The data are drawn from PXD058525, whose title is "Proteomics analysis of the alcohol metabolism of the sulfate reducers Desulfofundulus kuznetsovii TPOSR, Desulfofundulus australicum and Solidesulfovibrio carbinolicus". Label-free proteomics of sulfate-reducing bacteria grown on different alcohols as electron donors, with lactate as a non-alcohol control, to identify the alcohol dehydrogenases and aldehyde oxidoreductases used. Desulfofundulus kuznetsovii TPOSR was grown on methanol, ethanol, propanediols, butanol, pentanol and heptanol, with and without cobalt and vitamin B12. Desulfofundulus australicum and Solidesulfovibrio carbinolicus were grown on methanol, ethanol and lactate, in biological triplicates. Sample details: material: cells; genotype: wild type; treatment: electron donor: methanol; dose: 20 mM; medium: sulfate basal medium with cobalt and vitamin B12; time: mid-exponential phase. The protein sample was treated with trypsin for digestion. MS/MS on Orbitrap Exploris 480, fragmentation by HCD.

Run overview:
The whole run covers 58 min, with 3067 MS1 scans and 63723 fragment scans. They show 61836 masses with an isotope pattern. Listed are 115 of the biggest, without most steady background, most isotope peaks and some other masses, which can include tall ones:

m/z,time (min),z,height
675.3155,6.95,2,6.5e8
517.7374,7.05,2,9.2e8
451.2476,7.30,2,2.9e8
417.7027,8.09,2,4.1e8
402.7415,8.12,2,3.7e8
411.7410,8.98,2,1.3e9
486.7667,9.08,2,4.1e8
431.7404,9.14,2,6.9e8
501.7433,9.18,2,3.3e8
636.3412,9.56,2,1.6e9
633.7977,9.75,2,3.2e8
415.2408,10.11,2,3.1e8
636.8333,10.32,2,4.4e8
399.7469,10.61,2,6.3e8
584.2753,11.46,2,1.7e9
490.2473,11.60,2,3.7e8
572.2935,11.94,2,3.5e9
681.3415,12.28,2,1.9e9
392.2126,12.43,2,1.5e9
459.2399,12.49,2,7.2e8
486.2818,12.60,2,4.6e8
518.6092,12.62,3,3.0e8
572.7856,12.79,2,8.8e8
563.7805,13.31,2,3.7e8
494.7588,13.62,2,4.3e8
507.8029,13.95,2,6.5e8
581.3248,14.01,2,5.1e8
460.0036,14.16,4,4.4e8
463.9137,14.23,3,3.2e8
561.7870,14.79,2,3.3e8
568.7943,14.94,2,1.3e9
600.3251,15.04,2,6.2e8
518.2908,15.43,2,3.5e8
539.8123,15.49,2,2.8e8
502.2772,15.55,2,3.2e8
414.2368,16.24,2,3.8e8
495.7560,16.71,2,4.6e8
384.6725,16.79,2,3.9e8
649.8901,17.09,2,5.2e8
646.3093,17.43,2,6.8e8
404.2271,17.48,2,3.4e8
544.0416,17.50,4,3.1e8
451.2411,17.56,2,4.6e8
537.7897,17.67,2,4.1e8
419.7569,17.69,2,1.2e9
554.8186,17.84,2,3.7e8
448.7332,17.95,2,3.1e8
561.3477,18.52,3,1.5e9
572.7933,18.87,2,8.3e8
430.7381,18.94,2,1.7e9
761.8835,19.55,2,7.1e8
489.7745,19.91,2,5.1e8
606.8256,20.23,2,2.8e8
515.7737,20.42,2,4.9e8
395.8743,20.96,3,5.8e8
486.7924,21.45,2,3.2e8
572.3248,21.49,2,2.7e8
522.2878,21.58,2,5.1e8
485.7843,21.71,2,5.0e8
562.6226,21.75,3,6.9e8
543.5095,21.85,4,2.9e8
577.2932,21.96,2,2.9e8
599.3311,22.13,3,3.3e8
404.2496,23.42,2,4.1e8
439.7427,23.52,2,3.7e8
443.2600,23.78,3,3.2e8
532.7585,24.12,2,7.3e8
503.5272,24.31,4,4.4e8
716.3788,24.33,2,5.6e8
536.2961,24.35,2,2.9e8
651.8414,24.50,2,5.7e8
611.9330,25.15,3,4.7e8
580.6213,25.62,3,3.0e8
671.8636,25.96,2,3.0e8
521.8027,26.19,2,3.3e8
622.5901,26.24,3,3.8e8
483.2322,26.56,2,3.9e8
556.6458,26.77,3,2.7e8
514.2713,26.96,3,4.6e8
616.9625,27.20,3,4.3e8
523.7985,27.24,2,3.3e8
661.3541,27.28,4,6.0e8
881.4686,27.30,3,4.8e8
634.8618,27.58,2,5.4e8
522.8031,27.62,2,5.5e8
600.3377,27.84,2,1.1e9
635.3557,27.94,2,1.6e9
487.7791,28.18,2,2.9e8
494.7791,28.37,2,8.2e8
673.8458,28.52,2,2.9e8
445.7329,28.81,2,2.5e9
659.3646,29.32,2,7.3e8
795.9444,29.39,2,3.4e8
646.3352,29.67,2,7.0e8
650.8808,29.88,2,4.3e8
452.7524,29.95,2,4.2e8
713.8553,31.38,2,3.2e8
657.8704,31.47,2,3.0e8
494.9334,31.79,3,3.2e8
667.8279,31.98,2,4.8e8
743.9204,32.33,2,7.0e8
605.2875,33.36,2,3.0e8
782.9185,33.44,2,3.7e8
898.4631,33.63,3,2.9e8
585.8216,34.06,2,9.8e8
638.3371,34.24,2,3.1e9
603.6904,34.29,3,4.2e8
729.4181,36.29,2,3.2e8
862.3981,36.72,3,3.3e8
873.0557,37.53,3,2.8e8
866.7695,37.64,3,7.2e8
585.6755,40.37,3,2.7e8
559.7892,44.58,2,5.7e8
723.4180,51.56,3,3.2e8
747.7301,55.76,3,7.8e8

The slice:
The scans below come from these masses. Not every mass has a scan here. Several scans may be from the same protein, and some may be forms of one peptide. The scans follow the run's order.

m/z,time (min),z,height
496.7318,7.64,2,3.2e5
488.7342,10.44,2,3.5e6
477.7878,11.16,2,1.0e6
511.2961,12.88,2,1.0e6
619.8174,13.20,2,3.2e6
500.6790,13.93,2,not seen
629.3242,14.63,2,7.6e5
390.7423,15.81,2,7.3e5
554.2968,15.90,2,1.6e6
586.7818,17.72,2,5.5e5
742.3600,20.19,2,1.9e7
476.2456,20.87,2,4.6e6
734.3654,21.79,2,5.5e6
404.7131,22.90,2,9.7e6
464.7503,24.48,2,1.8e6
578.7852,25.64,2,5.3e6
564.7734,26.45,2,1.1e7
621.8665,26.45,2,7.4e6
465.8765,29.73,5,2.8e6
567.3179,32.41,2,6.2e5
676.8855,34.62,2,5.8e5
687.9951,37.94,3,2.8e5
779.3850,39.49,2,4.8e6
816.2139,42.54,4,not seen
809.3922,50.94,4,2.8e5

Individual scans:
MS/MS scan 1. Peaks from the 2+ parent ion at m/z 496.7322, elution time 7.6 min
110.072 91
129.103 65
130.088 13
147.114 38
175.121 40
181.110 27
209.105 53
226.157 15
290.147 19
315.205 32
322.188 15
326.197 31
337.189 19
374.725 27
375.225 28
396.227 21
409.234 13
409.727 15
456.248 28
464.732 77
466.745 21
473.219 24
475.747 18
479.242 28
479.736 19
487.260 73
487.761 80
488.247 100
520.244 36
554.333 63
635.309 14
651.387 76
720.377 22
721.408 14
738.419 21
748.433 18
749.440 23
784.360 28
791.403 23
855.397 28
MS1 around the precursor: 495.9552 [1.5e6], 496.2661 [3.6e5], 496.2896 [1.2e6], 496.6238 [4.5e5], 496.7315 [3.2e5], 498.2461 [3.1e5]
Identified fragments: 110.072 immonium H | 129.103 y1-H2O | 130.088 y1-NH3 | 147.114 y1 | 181.110 a2 | 209.105 b2 | 456.248 y4-CH4SO | 464.732 prec-CH4SO²⁺ | 473.219 b4 | 520.244 y4 | 784.360 y6 | 791.403 y7-CH4SO | 855.397 y7
Best hit: HAYTPM[+15.9949]EK 99%
Probable co-eluting peptide: KPKPGETPPPAAPAK [z=3] - 226.157 b2 | 315.205 y3 | 554.333 y6 | 651.387 y7 | 738.419 b7

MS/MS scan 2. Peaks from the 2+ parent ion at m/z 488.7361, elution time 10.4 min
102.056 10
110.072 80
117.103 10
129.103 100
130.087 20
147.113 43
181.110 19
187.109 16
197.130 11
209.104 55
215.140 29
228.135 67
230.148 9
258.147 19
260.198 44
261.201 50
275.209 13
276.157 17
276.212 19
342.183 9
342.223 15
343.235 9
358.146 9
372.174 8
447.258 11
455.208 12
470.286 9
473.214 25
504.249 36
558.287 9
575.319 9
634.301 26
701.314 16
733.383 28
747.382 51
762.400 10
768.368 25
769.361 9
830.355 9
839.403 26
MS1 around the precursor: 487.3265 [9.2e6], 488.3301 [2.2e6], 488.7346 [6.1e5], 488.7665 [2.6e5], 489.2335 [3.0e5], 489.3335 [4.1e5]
Relative to scan 1, the neutral mass is about 15.99 Da lighter. Shared peaks include scan 1's b2, b4 and y1. Moved by the same mass: that scan's y4 to 504.249, y6 to 768.368, y7 to 839.403.
Identified fragments: 102.056 immonium E | 110.072 immonium H | 129.103 y1-H2O | 130.087 y1-NH3 | 147.113 y1 | 181.110 a2 | 209.104 b2 | 258.147 y2-H2O | 276.157 y2 | 358.146 internal-PME | 372.174 b3 | 455.208 b4-H2O | 473.214 b4 | 504.249 y4 | 701.314 b6 | 768.368 y6 | 830.355 b7 | 839.403 y7
Best hit: HAYTPMEK 99%

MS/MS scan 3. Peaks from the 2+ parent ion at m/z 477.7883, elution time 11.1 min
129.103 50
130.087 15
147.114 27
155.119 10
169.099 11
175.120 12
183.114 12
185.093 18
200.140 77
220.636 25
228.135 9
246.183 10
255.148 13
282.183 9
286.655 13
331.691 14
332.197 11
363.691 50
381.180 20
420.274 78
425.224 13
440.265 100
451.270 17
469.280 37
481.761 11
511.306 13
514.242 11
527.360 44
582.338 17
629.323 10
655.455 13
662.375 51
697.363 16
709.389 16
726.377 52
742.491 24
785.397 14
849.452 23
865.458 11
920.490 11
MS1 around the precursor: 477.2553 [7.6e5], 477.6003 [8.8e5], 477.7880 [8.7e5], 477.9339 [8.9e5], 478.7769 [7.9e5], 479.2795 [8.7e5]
Identified fragments: 129.103 y1-H2O | 130.087 y1-NH3 | 147.114 y1 | 185.093 a2 | 246.183 y2 | 282.183 internal-PAL | 420.274 y8²⁺ | 469.280 prec-NH3²⁺ | 527.360 y5 | 655.455 y6 | 709.389 b7 | 742.491 y7
Best hit: DPSKPALVK 99%
Probable co-eluting peptide: KAAPTPPADAAPAPR [z=3] - 175.120 y1 | 200.140 b2 | 440.265 y4 | 511.306 y5 | 582.338 y6 | 697.363 y7 | 849.452 b9 | 865.458 y9 | 920.490 b10

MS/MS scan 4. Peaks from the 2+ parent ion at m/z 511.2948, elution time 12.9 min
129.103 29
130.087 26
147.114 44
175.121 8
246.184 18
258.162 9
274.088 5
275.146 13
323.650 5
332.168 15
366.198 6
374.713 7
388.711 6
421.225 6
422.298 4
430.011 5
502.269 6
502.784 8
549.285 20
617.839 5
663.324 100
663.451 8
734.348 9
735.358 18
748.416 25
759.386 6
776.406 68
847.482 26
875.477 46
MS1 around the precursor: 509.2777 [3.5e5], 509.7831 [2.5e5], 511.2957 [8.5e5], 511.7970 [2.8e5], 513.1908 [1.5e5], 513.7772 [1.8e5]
Identified fragments: 129.103 y1-H2O | 130.087 y1-NH3 | 147.114 y1 | 246.184 y2 | 258.162 b2 | 275.146 b4²⁺ | 323.650 b5-NH3²⁺ | 332.168 b5²⁺ | 388.711 b6²⁺ | 421.225 b3 | 502.784 prec-NH3²⁺ | 549.285 b4 | 663.324 b5 | 748.416 a6 | 759.386 b6-NH3 | 776.406 b6 | 847.482 y7-H2O | 875.477 b7
Best hit: RTYQNLVK 85%

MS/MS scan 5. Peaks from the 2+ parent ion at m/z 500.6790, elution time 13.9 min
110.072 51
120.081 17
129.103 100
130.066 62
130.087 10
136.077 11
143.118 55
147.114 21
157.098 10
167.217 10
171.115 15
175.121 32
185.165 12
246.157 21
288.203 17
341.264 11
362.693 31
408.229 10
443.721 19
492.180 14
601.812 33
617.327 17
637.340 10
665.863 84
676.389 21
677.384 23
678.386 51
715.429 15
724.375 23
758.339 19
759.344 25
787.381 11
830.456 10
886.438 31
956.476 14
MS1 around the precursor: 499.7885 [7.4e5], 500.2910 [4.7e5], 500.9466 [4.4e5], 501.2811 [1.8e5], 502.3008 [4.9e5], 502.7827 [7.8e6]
Identified fragments: no ion series assigned
Best hit: unassigned

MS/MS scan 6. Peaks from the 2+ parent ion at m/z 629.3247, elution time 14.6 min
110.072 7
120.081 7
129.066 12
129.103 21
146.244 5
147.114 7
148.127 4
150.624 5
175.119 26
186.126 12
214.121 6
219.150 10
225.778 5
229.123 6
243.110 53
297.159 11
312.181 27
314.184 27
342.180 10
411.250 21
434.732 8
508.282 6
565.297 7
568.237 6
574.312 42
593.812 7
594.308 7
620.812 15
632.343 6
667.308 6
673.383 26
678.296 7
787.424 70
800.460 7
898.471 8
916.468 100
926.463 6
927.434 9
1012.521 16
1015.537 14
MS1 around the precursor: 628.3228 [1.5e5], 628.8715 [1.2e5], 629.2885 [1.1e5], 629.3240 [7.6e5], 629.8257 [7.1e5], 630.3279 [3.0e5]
Identified fragments: 110.072 immonium H | 129.066 b2 | 175.119 y1 | 186.126 internal-NV-CO | 214.121 internal-NV | 243.110 b3 | 312.181 y2 | 314.184 a4 | 342.180 b4 | 411.250 y3 | 565.297 y9²⁺ | 568.237 b6-NH3 | 574.312 y4 | 593.812 y10²⁺ | 594.308 y10²⁺ isotope | 620.812 prec-NH3²⁺ | 667.308 b7-NH3 | 673.383 y5 | 787.424 y6 | 916.468 y7 | 1015.537 y8
Best hit: AGNVENVYVHR 99%

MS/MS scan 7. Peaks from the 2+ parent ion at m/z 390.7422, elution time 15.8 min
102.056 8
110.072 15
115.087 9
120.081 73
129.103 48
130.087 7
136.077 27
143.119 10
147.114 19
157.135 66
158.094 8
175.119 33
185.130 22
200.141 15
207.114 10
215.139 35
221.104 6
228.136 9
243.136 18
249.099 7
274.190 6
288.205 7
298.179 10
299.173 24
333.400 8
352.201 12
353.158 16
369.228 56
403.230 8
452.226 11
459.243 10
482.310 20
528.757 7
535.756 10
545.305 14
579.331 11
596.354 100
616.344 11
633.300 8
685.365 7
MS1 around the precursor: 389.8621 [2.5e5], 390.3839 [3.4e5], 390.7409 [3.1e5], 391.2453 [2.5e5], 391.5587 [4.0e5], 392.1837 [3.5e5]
Identified fragments: 157.135 a2 | 158.094 y1-NH3 | 175.119 y1 | 185.130 b2 | 200.141 internal-IN-CO | 228.136 internal-IN | 299.173 b3 | 352.201 y3-NH3 | 369.228 y3 | 482.310 y4 | 579.331 y5-NH3 | 596.354 y5
Best hit: AINIPPR 65%

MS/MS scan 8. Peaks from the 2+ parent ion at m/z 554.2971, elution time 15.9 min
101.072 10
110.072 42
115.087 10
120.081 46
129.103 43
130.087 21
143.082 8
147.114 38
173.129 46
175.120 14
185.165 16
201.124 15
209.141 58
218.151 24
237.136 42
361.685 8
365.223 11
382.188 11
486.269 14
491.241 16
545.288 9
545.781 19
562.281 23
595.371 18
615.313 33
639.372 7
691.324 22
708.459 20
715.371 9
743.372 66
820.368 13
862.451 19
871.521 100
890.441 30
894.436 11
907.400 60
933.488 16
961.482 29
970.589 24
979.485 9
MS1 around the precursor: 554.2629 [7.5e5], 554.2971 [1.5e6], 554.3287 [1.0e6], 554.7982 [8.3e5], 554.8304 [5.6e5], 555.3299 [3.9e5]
Identified fragments: 101.072 immonium Q | 120.081 immonium F | 129.103 y1-H2O | 130.087 y1-NH3 | 147.114 y1 | 201.124 y2-NH3 | 218.151 y2 | 365.223 y3 | 486.269 b4 | 545.288 prec-H2O²⁺ | 545.781 prec-NH3²⁺ | 615.313 b5 | 743.372 b6 | 862.451 a7 | 890.441 b7 | 933.488 a8 | 961.482 b8
Best hit: RESIEQFAK 99%
Probable co-eluting peptide: SLSEEAGGAMR [z=2] - 175.120 y1 | 491.241 y5 | 562.281 y6 | 691.324 y7 | 820.368 y8 | 907.400 y9

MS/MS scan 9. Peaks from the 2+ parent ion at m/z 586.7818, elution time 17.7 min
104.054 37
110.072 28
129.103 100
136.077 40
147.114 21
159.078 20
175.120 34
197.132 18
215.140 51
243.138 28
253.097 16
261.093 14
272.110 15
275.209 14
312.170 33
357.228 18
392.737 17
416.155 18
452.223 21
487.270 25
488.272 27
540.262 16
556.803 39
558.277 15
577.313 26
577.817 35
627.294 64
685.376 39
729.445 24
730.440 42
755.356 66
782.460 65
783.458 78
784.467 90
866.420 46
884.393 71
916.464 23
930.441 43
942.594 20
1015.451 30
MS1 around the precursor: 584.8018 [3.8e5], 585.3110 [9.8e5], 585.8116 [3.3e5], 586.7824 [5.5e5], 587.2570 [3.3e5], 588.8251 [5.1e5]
Identified fragments: 104.054 immonium M | 129.103 y1-H2O | 136.077 immonium Y | 147.114 y1 | 215.140 a2 | 243.138 b2 | 452.223 y4 | 866.420 y8-CH4SO | 930.441 y8
Best hit: IESDYLASM[+15.9949]K 90%
Probable co-eluting peptide: ASMEQSYMAR [z=2] - 159.078 b2 | 175.120 y1 | 540.262 y4 | 627.294 y5 | 755.356 y6 | 884.393 y7

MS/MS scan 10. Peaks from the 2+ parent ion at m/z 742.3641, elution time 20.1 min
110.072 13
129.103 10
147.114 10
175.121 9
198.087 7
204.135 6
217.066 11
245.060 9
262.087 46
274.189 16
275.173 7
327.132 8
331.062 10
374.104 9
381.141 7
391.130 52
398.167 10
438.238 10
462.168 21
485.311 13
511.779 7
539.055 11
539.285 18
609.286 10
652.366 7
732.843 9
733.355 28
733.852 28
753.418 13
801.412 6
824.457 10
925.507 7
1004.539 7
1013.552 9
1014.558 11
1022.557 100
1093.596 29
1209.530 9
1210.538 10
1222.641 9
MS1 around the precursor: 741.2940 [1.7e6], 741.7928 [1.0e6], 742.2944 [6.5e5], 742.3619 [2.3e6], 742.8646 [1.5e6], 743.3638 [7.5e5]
Identified fragments: 129.103 y1-H2O | 147.114 y1 | 198.087 b2-CH4SO | 204.135 y2 | 245.060 b2-NH3 | 262.087 b2 | 275.173 y3 | 327.132 b3-CH4SO | 374.104 b3-NH3 | 391.130 b3 | 398.167 b4-CH4SO | 438.238 y4 | 462.168 b4 | 511.779 y10²⁺ | 539.285 y5 | 652.366 y6 | 733.355 prec-H2O²⁺ | 733.852 prec-NH3²⁺ | 753.418 y7 | 824.457 y8 | 925.507 y9 | 1004.539 y10-H2O | 1022.557 y10 | 1093.596 y11 | 1222.641 y12
Best hit: M[+15.9949]NEAPTATLTYAGK 99%

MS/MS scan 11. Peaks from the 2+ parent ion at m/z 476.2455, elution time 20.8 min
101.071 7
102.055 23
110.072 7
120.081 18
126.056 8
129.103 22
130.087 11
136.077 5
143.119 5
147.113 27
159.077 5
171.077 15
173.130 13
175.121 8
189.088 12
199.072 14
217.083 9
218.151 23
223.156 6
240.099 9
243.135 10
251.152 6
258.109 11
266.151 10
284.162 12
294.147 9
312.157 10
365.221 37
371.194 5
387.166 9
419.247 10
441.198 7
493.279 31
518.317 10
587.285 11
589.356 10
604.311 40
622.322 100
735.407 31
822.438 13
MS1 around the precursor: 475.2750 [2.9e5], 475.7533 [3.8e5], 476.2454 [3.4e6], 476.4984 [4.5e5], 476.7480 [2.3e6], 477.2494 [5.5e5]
Relative to scan 8, the neutral mass is about 156.10 Da lighter. Shared peaks include scan 8's y1, y2 and y3.
Identified fragments: 101.071 immonium Q | 102.055 a1 | 120.081 immonium F | 129.103 y1-H2O | 130.087 y1-NH3 | 147.113 y1 | 189.088 a2 | 199.072 b2-H2O | 217.083 b2 | 218.151 y2 | 240.099 internal-EQ-H2O | 243.135 internal-IE | 258.109 internal-EQ | 312.157 b3-H2O | 365.221 y3 | 371.194 internal-IEQ | 441.198 b4-H2O | 493.279 y4 | 604.311 y5-H2O | 622.322 y5 | 735.407 y6 | 822.438 y7
Best hit: ESIEQFAK 99%

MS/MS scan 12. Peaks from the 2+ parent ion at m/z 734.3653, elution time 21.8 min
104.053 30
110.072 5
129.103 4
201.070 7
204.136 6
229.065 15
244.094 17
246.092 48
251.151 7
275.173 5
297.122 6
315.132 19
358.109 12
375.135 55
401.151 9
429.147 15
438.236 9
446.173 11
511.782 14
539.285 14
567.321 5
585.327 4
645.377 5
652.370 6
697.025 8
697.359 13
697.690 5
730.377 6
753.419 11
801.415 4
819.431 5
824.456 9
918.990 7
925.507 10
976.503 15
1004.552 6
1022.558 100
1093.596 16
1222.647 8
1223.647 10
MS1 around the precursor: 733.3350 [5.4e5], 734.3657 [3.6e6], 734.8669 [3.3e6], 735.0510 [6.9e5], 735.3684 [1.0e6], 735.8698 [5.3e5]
Compared with scan 10, this peptide measures about 16.00 Da lighter. Shared peaks include that scan's y6, y7, y8, y9, y10, y10²⁺, y11 and y12. Shifted by that mass: that scan's b2 to 246.092, b3 to 375.135, b4 to 446.173.
Identified fragments: 104.053 immonium M | 129.103 y1-H2O | 204.136 y2 | 229.065 b2-NH3 | 244.094 internal-NE | 246.092 b2 | 275.173 y3 | 297.122 internal-NEA-H2O | 315.132 internal-NEA | 358.109 b3-NH3 | 375.135 b3 | 429.147 b4-NH3 | 438.236 y4 | 446.173 b4 | 511.782 y10²⁺ | 539.285 y5 | 585.327 internal-PTATLT | 652.370 y6 | 753.419 y7 | 824.456 y8 | 925.507 y9 | 1004.552 y10-H2O | 1022.558 y10 | 1093.596 y11 | 1222.647 y12 | 1223.647 y12 isotope
Best hit: MNEAPTATLTYAGK 99%

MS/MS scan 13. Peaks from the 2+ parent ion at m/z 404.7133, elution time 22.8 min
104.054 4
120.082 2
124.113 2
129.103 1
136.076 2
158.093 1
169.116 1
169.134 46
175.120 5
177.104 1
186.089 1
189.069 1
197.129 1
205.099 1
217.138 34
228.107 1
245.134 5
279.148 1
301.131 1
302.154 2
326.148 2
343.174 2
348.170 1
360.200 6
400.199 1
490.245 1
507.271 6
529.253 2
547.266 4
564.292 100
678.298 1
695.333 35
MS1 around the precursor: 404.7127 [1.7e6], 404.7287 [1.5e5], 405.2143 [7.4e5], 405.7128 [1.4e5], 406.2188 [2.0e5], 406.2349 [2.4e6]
Identified fragments: 104.054 immonium M | 120.082 immonium F | 158.093 y1-NH3 | 175.120 y1 | 177.104 internal-GF-CO | 186.089 internal-GQ | 189.069 internal-MG | 205.099 internal-GF | 217.138 a2 | 245.134 b2 | 302.154 b3 | 343.174 y3-NH3 | 348.170 y6²⁺ | 360.200 y3 | 490.245 y4-NH3 | 507.271 y4 | 547.266 y5-NH3 | 564.292 y5 | 695.333 y6
Best hit: LMGFGQR 99%

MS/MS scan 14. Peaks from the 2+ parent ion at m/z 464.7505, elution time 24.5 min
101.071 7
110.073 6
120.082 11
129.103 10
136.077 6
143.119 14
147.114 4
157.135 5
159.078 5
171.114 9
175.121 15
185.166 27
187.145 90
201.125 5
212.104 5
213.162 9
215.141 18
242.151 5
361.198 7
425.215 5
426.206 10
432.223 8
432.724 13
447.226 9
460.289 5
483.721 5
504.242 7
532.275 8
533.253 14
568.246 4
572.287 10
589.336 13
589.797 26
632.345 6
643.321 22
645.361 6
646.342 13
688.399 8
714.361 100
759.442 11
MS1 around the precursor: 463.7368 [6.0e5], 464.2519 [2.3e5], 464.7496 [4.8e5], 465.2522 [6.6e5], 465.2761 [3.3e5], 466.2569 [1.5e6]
Identified fragments: 120.082 immonium F | 136.077 immonium Y | 175.121 y1 | 187.145 a2 | 215.141 b2 | 425.215 y3 | 572.287 y4 | 643.321 y5 | 714.361 y6
Best hit: TIAAFSYR 99%

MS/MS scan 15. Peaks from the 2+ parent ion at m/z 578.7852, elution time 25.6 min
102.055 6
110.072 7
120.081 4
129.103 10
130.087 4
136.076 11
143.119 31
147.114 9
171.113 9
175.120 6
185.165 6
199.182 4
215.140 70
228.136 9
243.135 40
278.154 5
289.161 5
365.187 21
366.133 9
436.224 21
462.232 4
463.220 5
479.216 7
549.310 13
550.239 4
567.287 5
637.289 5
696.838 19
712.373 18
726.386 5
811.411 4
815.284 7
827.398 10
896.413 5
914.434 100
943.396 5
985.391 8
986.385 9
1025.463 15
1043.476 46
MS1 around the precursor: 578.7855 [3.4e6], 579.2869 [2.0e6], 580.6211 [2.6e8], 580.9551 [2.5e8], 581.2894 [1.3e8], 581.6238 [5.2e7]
Compared with scan 9, this peptide measures about 15.99 Da lighter. Shared peaks include that scan's b2 and y1. Moved by the same mass: scan 9's y4 to 436.224, y8 to 914.434.
Identified fragments: 102.055 immonium E | 129.103 y1-H2O | 130.087 y1-NH3 | 136.076 immonium Y | 147.114 y1 | 215.140 a2 | 243.135 b2 | 278.154 y2 | 365.187 y3 | 366.133 internal-SDY | 436.224 y4 | 463.220 internal-DYLA | 479.216 internal-SDYL | 549.310 y5 | 712.373 y6 | 827.398 y7 | 914.434 y8 | 1025.463 y9-H2O | 1043.476 y9
Best hit: IESDYLASMK 99%

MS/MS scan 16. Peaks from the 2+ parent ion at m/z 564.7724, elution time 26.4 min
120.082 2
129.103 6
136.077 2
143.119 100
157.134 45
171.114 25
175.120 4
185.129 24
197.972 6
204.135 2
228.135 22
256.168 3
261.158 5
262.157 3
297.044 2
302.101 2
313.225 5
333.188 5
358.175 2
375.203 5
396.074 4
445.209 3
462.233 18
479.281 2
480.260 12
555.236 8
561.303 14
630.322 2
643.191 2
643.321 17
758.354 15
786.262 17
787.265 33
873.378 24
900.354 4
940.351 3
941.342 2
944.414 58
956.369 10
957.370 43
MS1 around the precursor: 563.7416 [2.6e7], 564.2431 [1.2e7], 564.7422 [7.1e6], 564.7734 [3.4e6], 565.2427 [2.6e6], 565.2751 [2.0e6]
Identified fragments: 120.082 immonium F | 136.077 immonium Y | 157.134 a2 | 175.120 y1 | 185.129 b2 | 256.168 b3 | 302.101 internal-ADD | 333.188 y3 | 480.260 y4 | 643.321 y5 | 758.354 y6 | 873.378 y7 | 944.414 y8
Best hit: ALADDYFASR 99%

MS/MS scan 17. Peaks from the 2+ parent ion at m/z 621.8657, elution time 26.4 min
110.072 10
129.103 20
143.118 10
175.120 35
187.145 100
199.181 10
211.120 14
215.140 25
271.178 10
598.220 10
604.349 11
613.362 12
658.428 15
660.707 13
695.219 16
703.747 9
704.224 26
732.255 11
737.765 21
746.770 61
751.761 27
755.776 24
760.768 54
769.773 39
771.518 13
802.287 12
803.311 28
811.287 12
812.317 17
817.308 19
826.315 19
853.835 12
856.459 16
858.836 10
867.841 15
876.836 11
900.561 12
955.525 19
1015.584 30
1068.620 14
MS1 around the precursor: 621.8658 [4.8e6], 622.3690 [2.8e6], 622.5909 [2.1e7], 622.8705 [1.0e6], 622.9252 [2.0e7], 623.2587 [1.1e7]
Identified fragments: 175.120 y1 | 211.120 b2-NH3 | 271.178 y2-NH3 | 613.362 prec-NH3²⁺ | 658.428 y6 | 771.518 y7 | 856.459 b8 | 900.561 y8 | 955.525 b9 | 1015.584 y9 | 1068.620 b10
Best hit: ARDELTLGVLR 99%

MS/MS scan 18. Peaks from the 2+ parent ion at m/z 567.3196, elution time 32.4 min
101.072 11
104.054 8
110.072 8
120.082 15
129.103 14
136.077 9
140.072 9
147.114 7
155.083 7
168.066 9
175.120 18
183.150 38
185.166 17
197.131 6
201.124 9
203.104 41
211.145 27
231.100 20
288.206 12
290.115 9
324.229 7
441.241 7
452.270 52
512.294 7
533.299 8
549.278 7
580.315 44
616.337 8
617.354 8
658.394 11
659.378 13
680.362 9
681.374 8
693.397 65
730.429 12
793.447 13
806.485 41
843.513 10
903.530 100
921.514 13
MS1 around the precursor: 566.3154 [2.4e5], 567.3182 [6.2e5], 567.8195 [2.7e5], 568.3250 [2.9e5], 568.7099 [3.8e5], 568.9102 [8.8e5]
Identified fragments: 136.077 immonium Y | 175.120 y1 | 183.150 internal-PL-CO | 203.104 a2 | 211.145 internal-PL | 231.100 b2 | 288.206 y2 | 324.229 internal-PLL | 441.241 b4 | 452.270 y7²⁺ | 580.315 y4 | 616.337 internal-PLLYE | 693.397 y5 | 806.485 y6 | 903.530 y7
Best hit: TEPLLYELR 99%
Probable co-eluting peptide: VLQLFGVETK [z=2] - 147.114 y1 | 533.299 y5 | 658.394 b6 | 793.447 y7 | 921.514 y8

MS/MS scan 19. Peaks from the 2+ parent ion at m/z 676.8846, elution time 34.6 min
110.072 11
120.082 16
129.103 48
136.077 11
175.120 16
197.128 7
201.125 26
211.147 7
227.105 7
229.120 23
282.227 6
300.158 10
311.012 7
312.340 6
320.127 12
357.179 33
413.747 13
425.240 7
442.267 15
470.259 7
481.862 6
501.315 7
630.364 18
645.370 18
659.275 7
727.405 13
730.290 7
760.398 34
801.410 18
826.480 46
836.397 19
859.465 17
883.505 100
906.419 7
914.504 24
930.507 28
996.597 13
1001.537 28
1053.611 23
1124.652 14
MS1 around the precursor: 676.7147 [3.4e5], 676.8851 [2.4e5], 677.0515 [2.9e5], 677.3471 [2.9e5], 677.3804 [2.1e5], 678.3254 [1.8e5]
Identified fragments: 175.120 y1 | 197.128 internal-PV | 201.125 a2 | 229.120 b2 | 300.158 b3 | 357.179 b4 | 413.747 y8²⁺ | 442.267 a5 | 470.259 b5 | 501.315 y5 | 630.364 y6 | 826.480 y8 | 883.505 y9 | 996.597 y10 | 1053.611 y11 | 1124.652 y12
Best hit: DLAGLGPVEAAALR 99%
Probable co-eluting peptide: KIGFEPELLAAVDEVNKR [z=3] - 645.370 y5 | 760.398 y6 | 859.465 y7 | 914.504 b8 | 930.507 y8 | 1001.537 y9

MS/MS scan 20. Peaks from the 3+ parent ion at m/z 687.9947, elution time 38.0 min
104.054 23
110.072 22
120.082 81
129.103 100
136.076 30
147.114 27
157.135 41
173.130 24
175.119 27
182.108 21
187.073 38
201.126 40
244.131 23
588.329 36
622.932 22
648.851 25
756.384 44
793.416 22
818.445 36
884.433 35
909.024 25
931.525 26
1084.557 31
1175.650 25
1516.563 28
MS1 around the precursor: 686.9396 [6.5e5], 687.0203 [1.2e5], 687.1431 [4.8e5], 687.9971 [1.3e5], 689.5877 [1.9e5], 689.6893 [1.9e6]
Identified fragments: 104.054 immonium M | 110.072 immonium H | 120.082 immonium F | 175.119 y1 | 187.073 b2 | 648.851 y12²⁺ | 884.433 y8 | 1084.557 y10
Best hit: DAEGFMDLVSLSGHETTPR 90%

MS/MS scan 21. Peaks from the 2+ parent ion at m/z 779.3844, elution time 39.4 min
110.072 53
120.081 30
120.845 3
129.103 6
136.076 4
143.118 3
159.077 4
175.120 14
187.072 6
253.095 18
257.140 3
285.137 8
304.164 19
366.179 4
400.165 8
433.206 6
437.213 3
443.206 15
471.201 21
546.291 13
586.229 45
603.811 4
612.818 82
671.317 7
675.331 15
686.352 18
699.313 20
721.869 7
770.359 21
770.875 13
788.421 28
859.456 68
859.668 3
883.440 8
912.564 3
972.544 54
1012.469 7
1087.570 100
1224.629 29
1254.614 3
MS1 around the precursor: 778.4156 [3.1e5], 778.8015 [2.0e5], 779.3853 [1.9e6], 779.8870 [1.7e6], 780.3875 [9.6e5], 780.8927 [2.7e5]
Identified fragments: 110.072 immonium H | 120.081 immonium F | 159.077 a2 | 175.120 y1 | 187.072 b2 | 253.095 internal-HD | 257.140 internal-FH-CO | 285.137 internal-FH | 304.164 y2 | 366.179 internal-HDI | 400.165 internal-FHD | 433.206 y3 | 437.213 internal-HDIA | 443.206 a4 | 471.201 b4 | 546.291 y4 | 586.229 b5 | 603.811 y10-H2O²⁺ | 612.818 y10²⁺ | 671.317 a6 | 675.331 y5 | 686.352 y11²⁺ | 699.313 b6 | 721.869 y12²⁺ | 770.875 prec-NH3²⁺ | 788.421 y6 | 859.456 y7 | 883.440 b8 | 972.544 y8 | 1087.570 y9 | 1224.629 y10 | 1254.614 b11
Best hit: DAFHDIALEIEER 99%

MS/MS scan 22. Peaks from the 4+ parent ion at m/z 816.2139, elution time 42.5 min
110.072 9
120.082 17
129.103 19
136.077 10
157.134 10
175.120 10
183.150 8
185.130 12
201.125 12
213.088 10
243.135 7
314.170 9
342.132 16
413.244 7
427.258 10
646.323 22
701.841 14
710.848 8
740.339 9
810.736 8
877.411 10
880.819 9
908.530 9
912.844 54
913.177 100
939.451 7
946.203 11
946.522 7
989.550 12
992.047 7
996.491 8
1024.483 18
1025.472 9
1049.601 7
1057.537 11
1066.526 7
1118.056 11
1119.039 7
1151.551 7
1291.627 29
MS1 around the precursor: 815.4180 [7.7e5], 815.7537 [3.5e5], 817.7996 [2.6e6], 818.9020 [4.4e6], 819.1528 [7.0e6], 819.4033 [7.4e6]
Identified fragments: no ion series assigned
Best hit: unknown

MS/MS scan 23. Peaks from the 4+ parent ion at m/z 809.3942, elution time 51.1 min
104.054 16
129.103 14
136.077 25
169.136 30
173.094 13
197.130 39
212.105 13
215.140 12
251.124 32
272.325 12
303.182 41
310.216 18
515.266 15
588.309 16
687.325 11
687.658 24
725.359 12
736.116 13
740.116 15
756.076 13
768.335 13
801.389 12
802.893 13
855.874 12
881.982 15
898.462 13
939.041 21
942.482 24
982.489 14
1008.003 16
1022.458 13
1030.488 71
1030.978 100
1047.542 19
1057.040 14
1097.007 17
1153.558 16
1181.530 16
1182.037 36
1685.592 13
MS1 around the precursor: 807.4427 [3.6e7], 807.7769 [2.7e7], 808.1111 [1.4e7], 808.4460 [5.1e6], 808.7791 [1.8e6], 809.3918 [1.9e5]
Identified fragments: 104.054 immonium M | 251.124 a2 | 303.182 y2 | 310.216 internal-PVI | 515.266 y4 | 687.325 y17³⁺ | 687.658 y17³⁺ isotope | 768.335 y12²⁺ | 1030.488 y17²⁺ | 1181.530 y20²⁺ | 1182.037 y20²⁺ isotope
Best hit: MFPVITAIGNMPGWIAHWNEETHSPDQR 60%

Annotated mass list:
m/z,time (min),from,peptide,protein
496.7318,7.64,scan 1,HAYTPM[+15.9949]EK,gltA
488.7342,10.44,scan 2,HAYTPMEK,gltA
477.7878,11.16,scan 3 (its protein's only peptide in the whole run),DPSKPALVK,Uncharacterized protein (A0A4P6HQ44) (rests on one peptide)
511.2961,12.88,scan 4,RTYQNLVK,gltA
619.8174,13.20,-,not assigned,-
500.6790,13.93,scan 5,not assigned,-
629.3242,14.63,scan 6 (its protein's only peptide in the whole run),AGNVENVYVHR,Phosphohydrolase (A0A4P6HN58) (rests on one peptide)
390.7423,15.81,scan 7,AINIPPR (uncertain),"gltA, if the peptide is right"
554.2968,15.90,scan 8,RESIEQFAK,Glutamyl-tRNA amidotransferase (A0A4P6HLE9)
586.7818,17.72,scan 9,IESDYLASM[+15.9949]K,Glutamyl-tRNA amidotransferase (A0A4P6HLE9)
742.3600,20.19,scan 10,M[+15.9949]NEAPTATLTYAGK,gltA
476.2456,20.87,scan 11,ESIEQFAK,Glutamyl-tRNA amidotransferase (A0A4P6HLE9)
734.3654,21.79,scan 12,MNEAPTATLTYAGK,gltA
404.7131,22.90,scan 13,LMGFGQR,gltA
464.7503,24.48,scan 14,TIAAFSYR,gltA
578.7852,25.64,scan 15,IESDYLASMK,Glutamyl-tRNA amidotransferase (A0A4P6HLE9)
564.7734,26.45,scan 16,ALADDYFASR,gltA
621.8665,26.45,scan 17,ARDELTLGVLR,Glutamyl-tRNA amidotransferase (A0A4P6HLE9)
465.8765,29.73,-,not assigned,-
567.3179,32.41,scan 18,TEPLLYELR,ABC transporter ATP-binding protein (A0A4P6HIH9)
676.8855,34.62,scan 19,DLAGLGPVEAAALR,ABC transporter ATP-binding protein (A0A4P6HIH9)
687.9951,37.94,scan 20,DAEGFMDLVSLSGHETTPR,Glycosyltransferase family 9 protein (A0A4P6I226)
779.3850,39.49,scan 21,DAFHDIALEIEER,gltA
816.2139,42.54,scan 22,not assigned,-
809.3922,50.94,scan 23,MFPVITAIGNMPGWIAHWNEETHSPDQR (uncertain),"gltA, if the peptide is right"

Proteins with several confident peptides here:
- Scans 1, 2, 4, 10, 12, 13, 14, 16 and 21: 7 peptides of Citrate synthase (gltA, A0A4P6HN22, Solidesulfovibrio carbinolicus). These scans cover residues 1-14, 172-179, 301-307, 321-328, 335-357 and 421-428 of its 431 residues. Scans 7 and 23 may belong here too.
- Scans 8, 9, 11, 15 and 17: 4 peptides of Glutamyl-tRNA amidotransferase (C3Y92_09885, A0A4P6HLE9, Solidesulfovibrio carbinolicus). These scans cover residues 7-27 and 61-69 of its 148 residues.
- Scans 18 and 19: 2 peptides of ABC transporter ATP-binding protein (C3Y92_03385, A0A4P6HIH9, Solidesulfovibrio carbinolicus). These scans cover residues 2-10 and 73-86 of its 233 residues.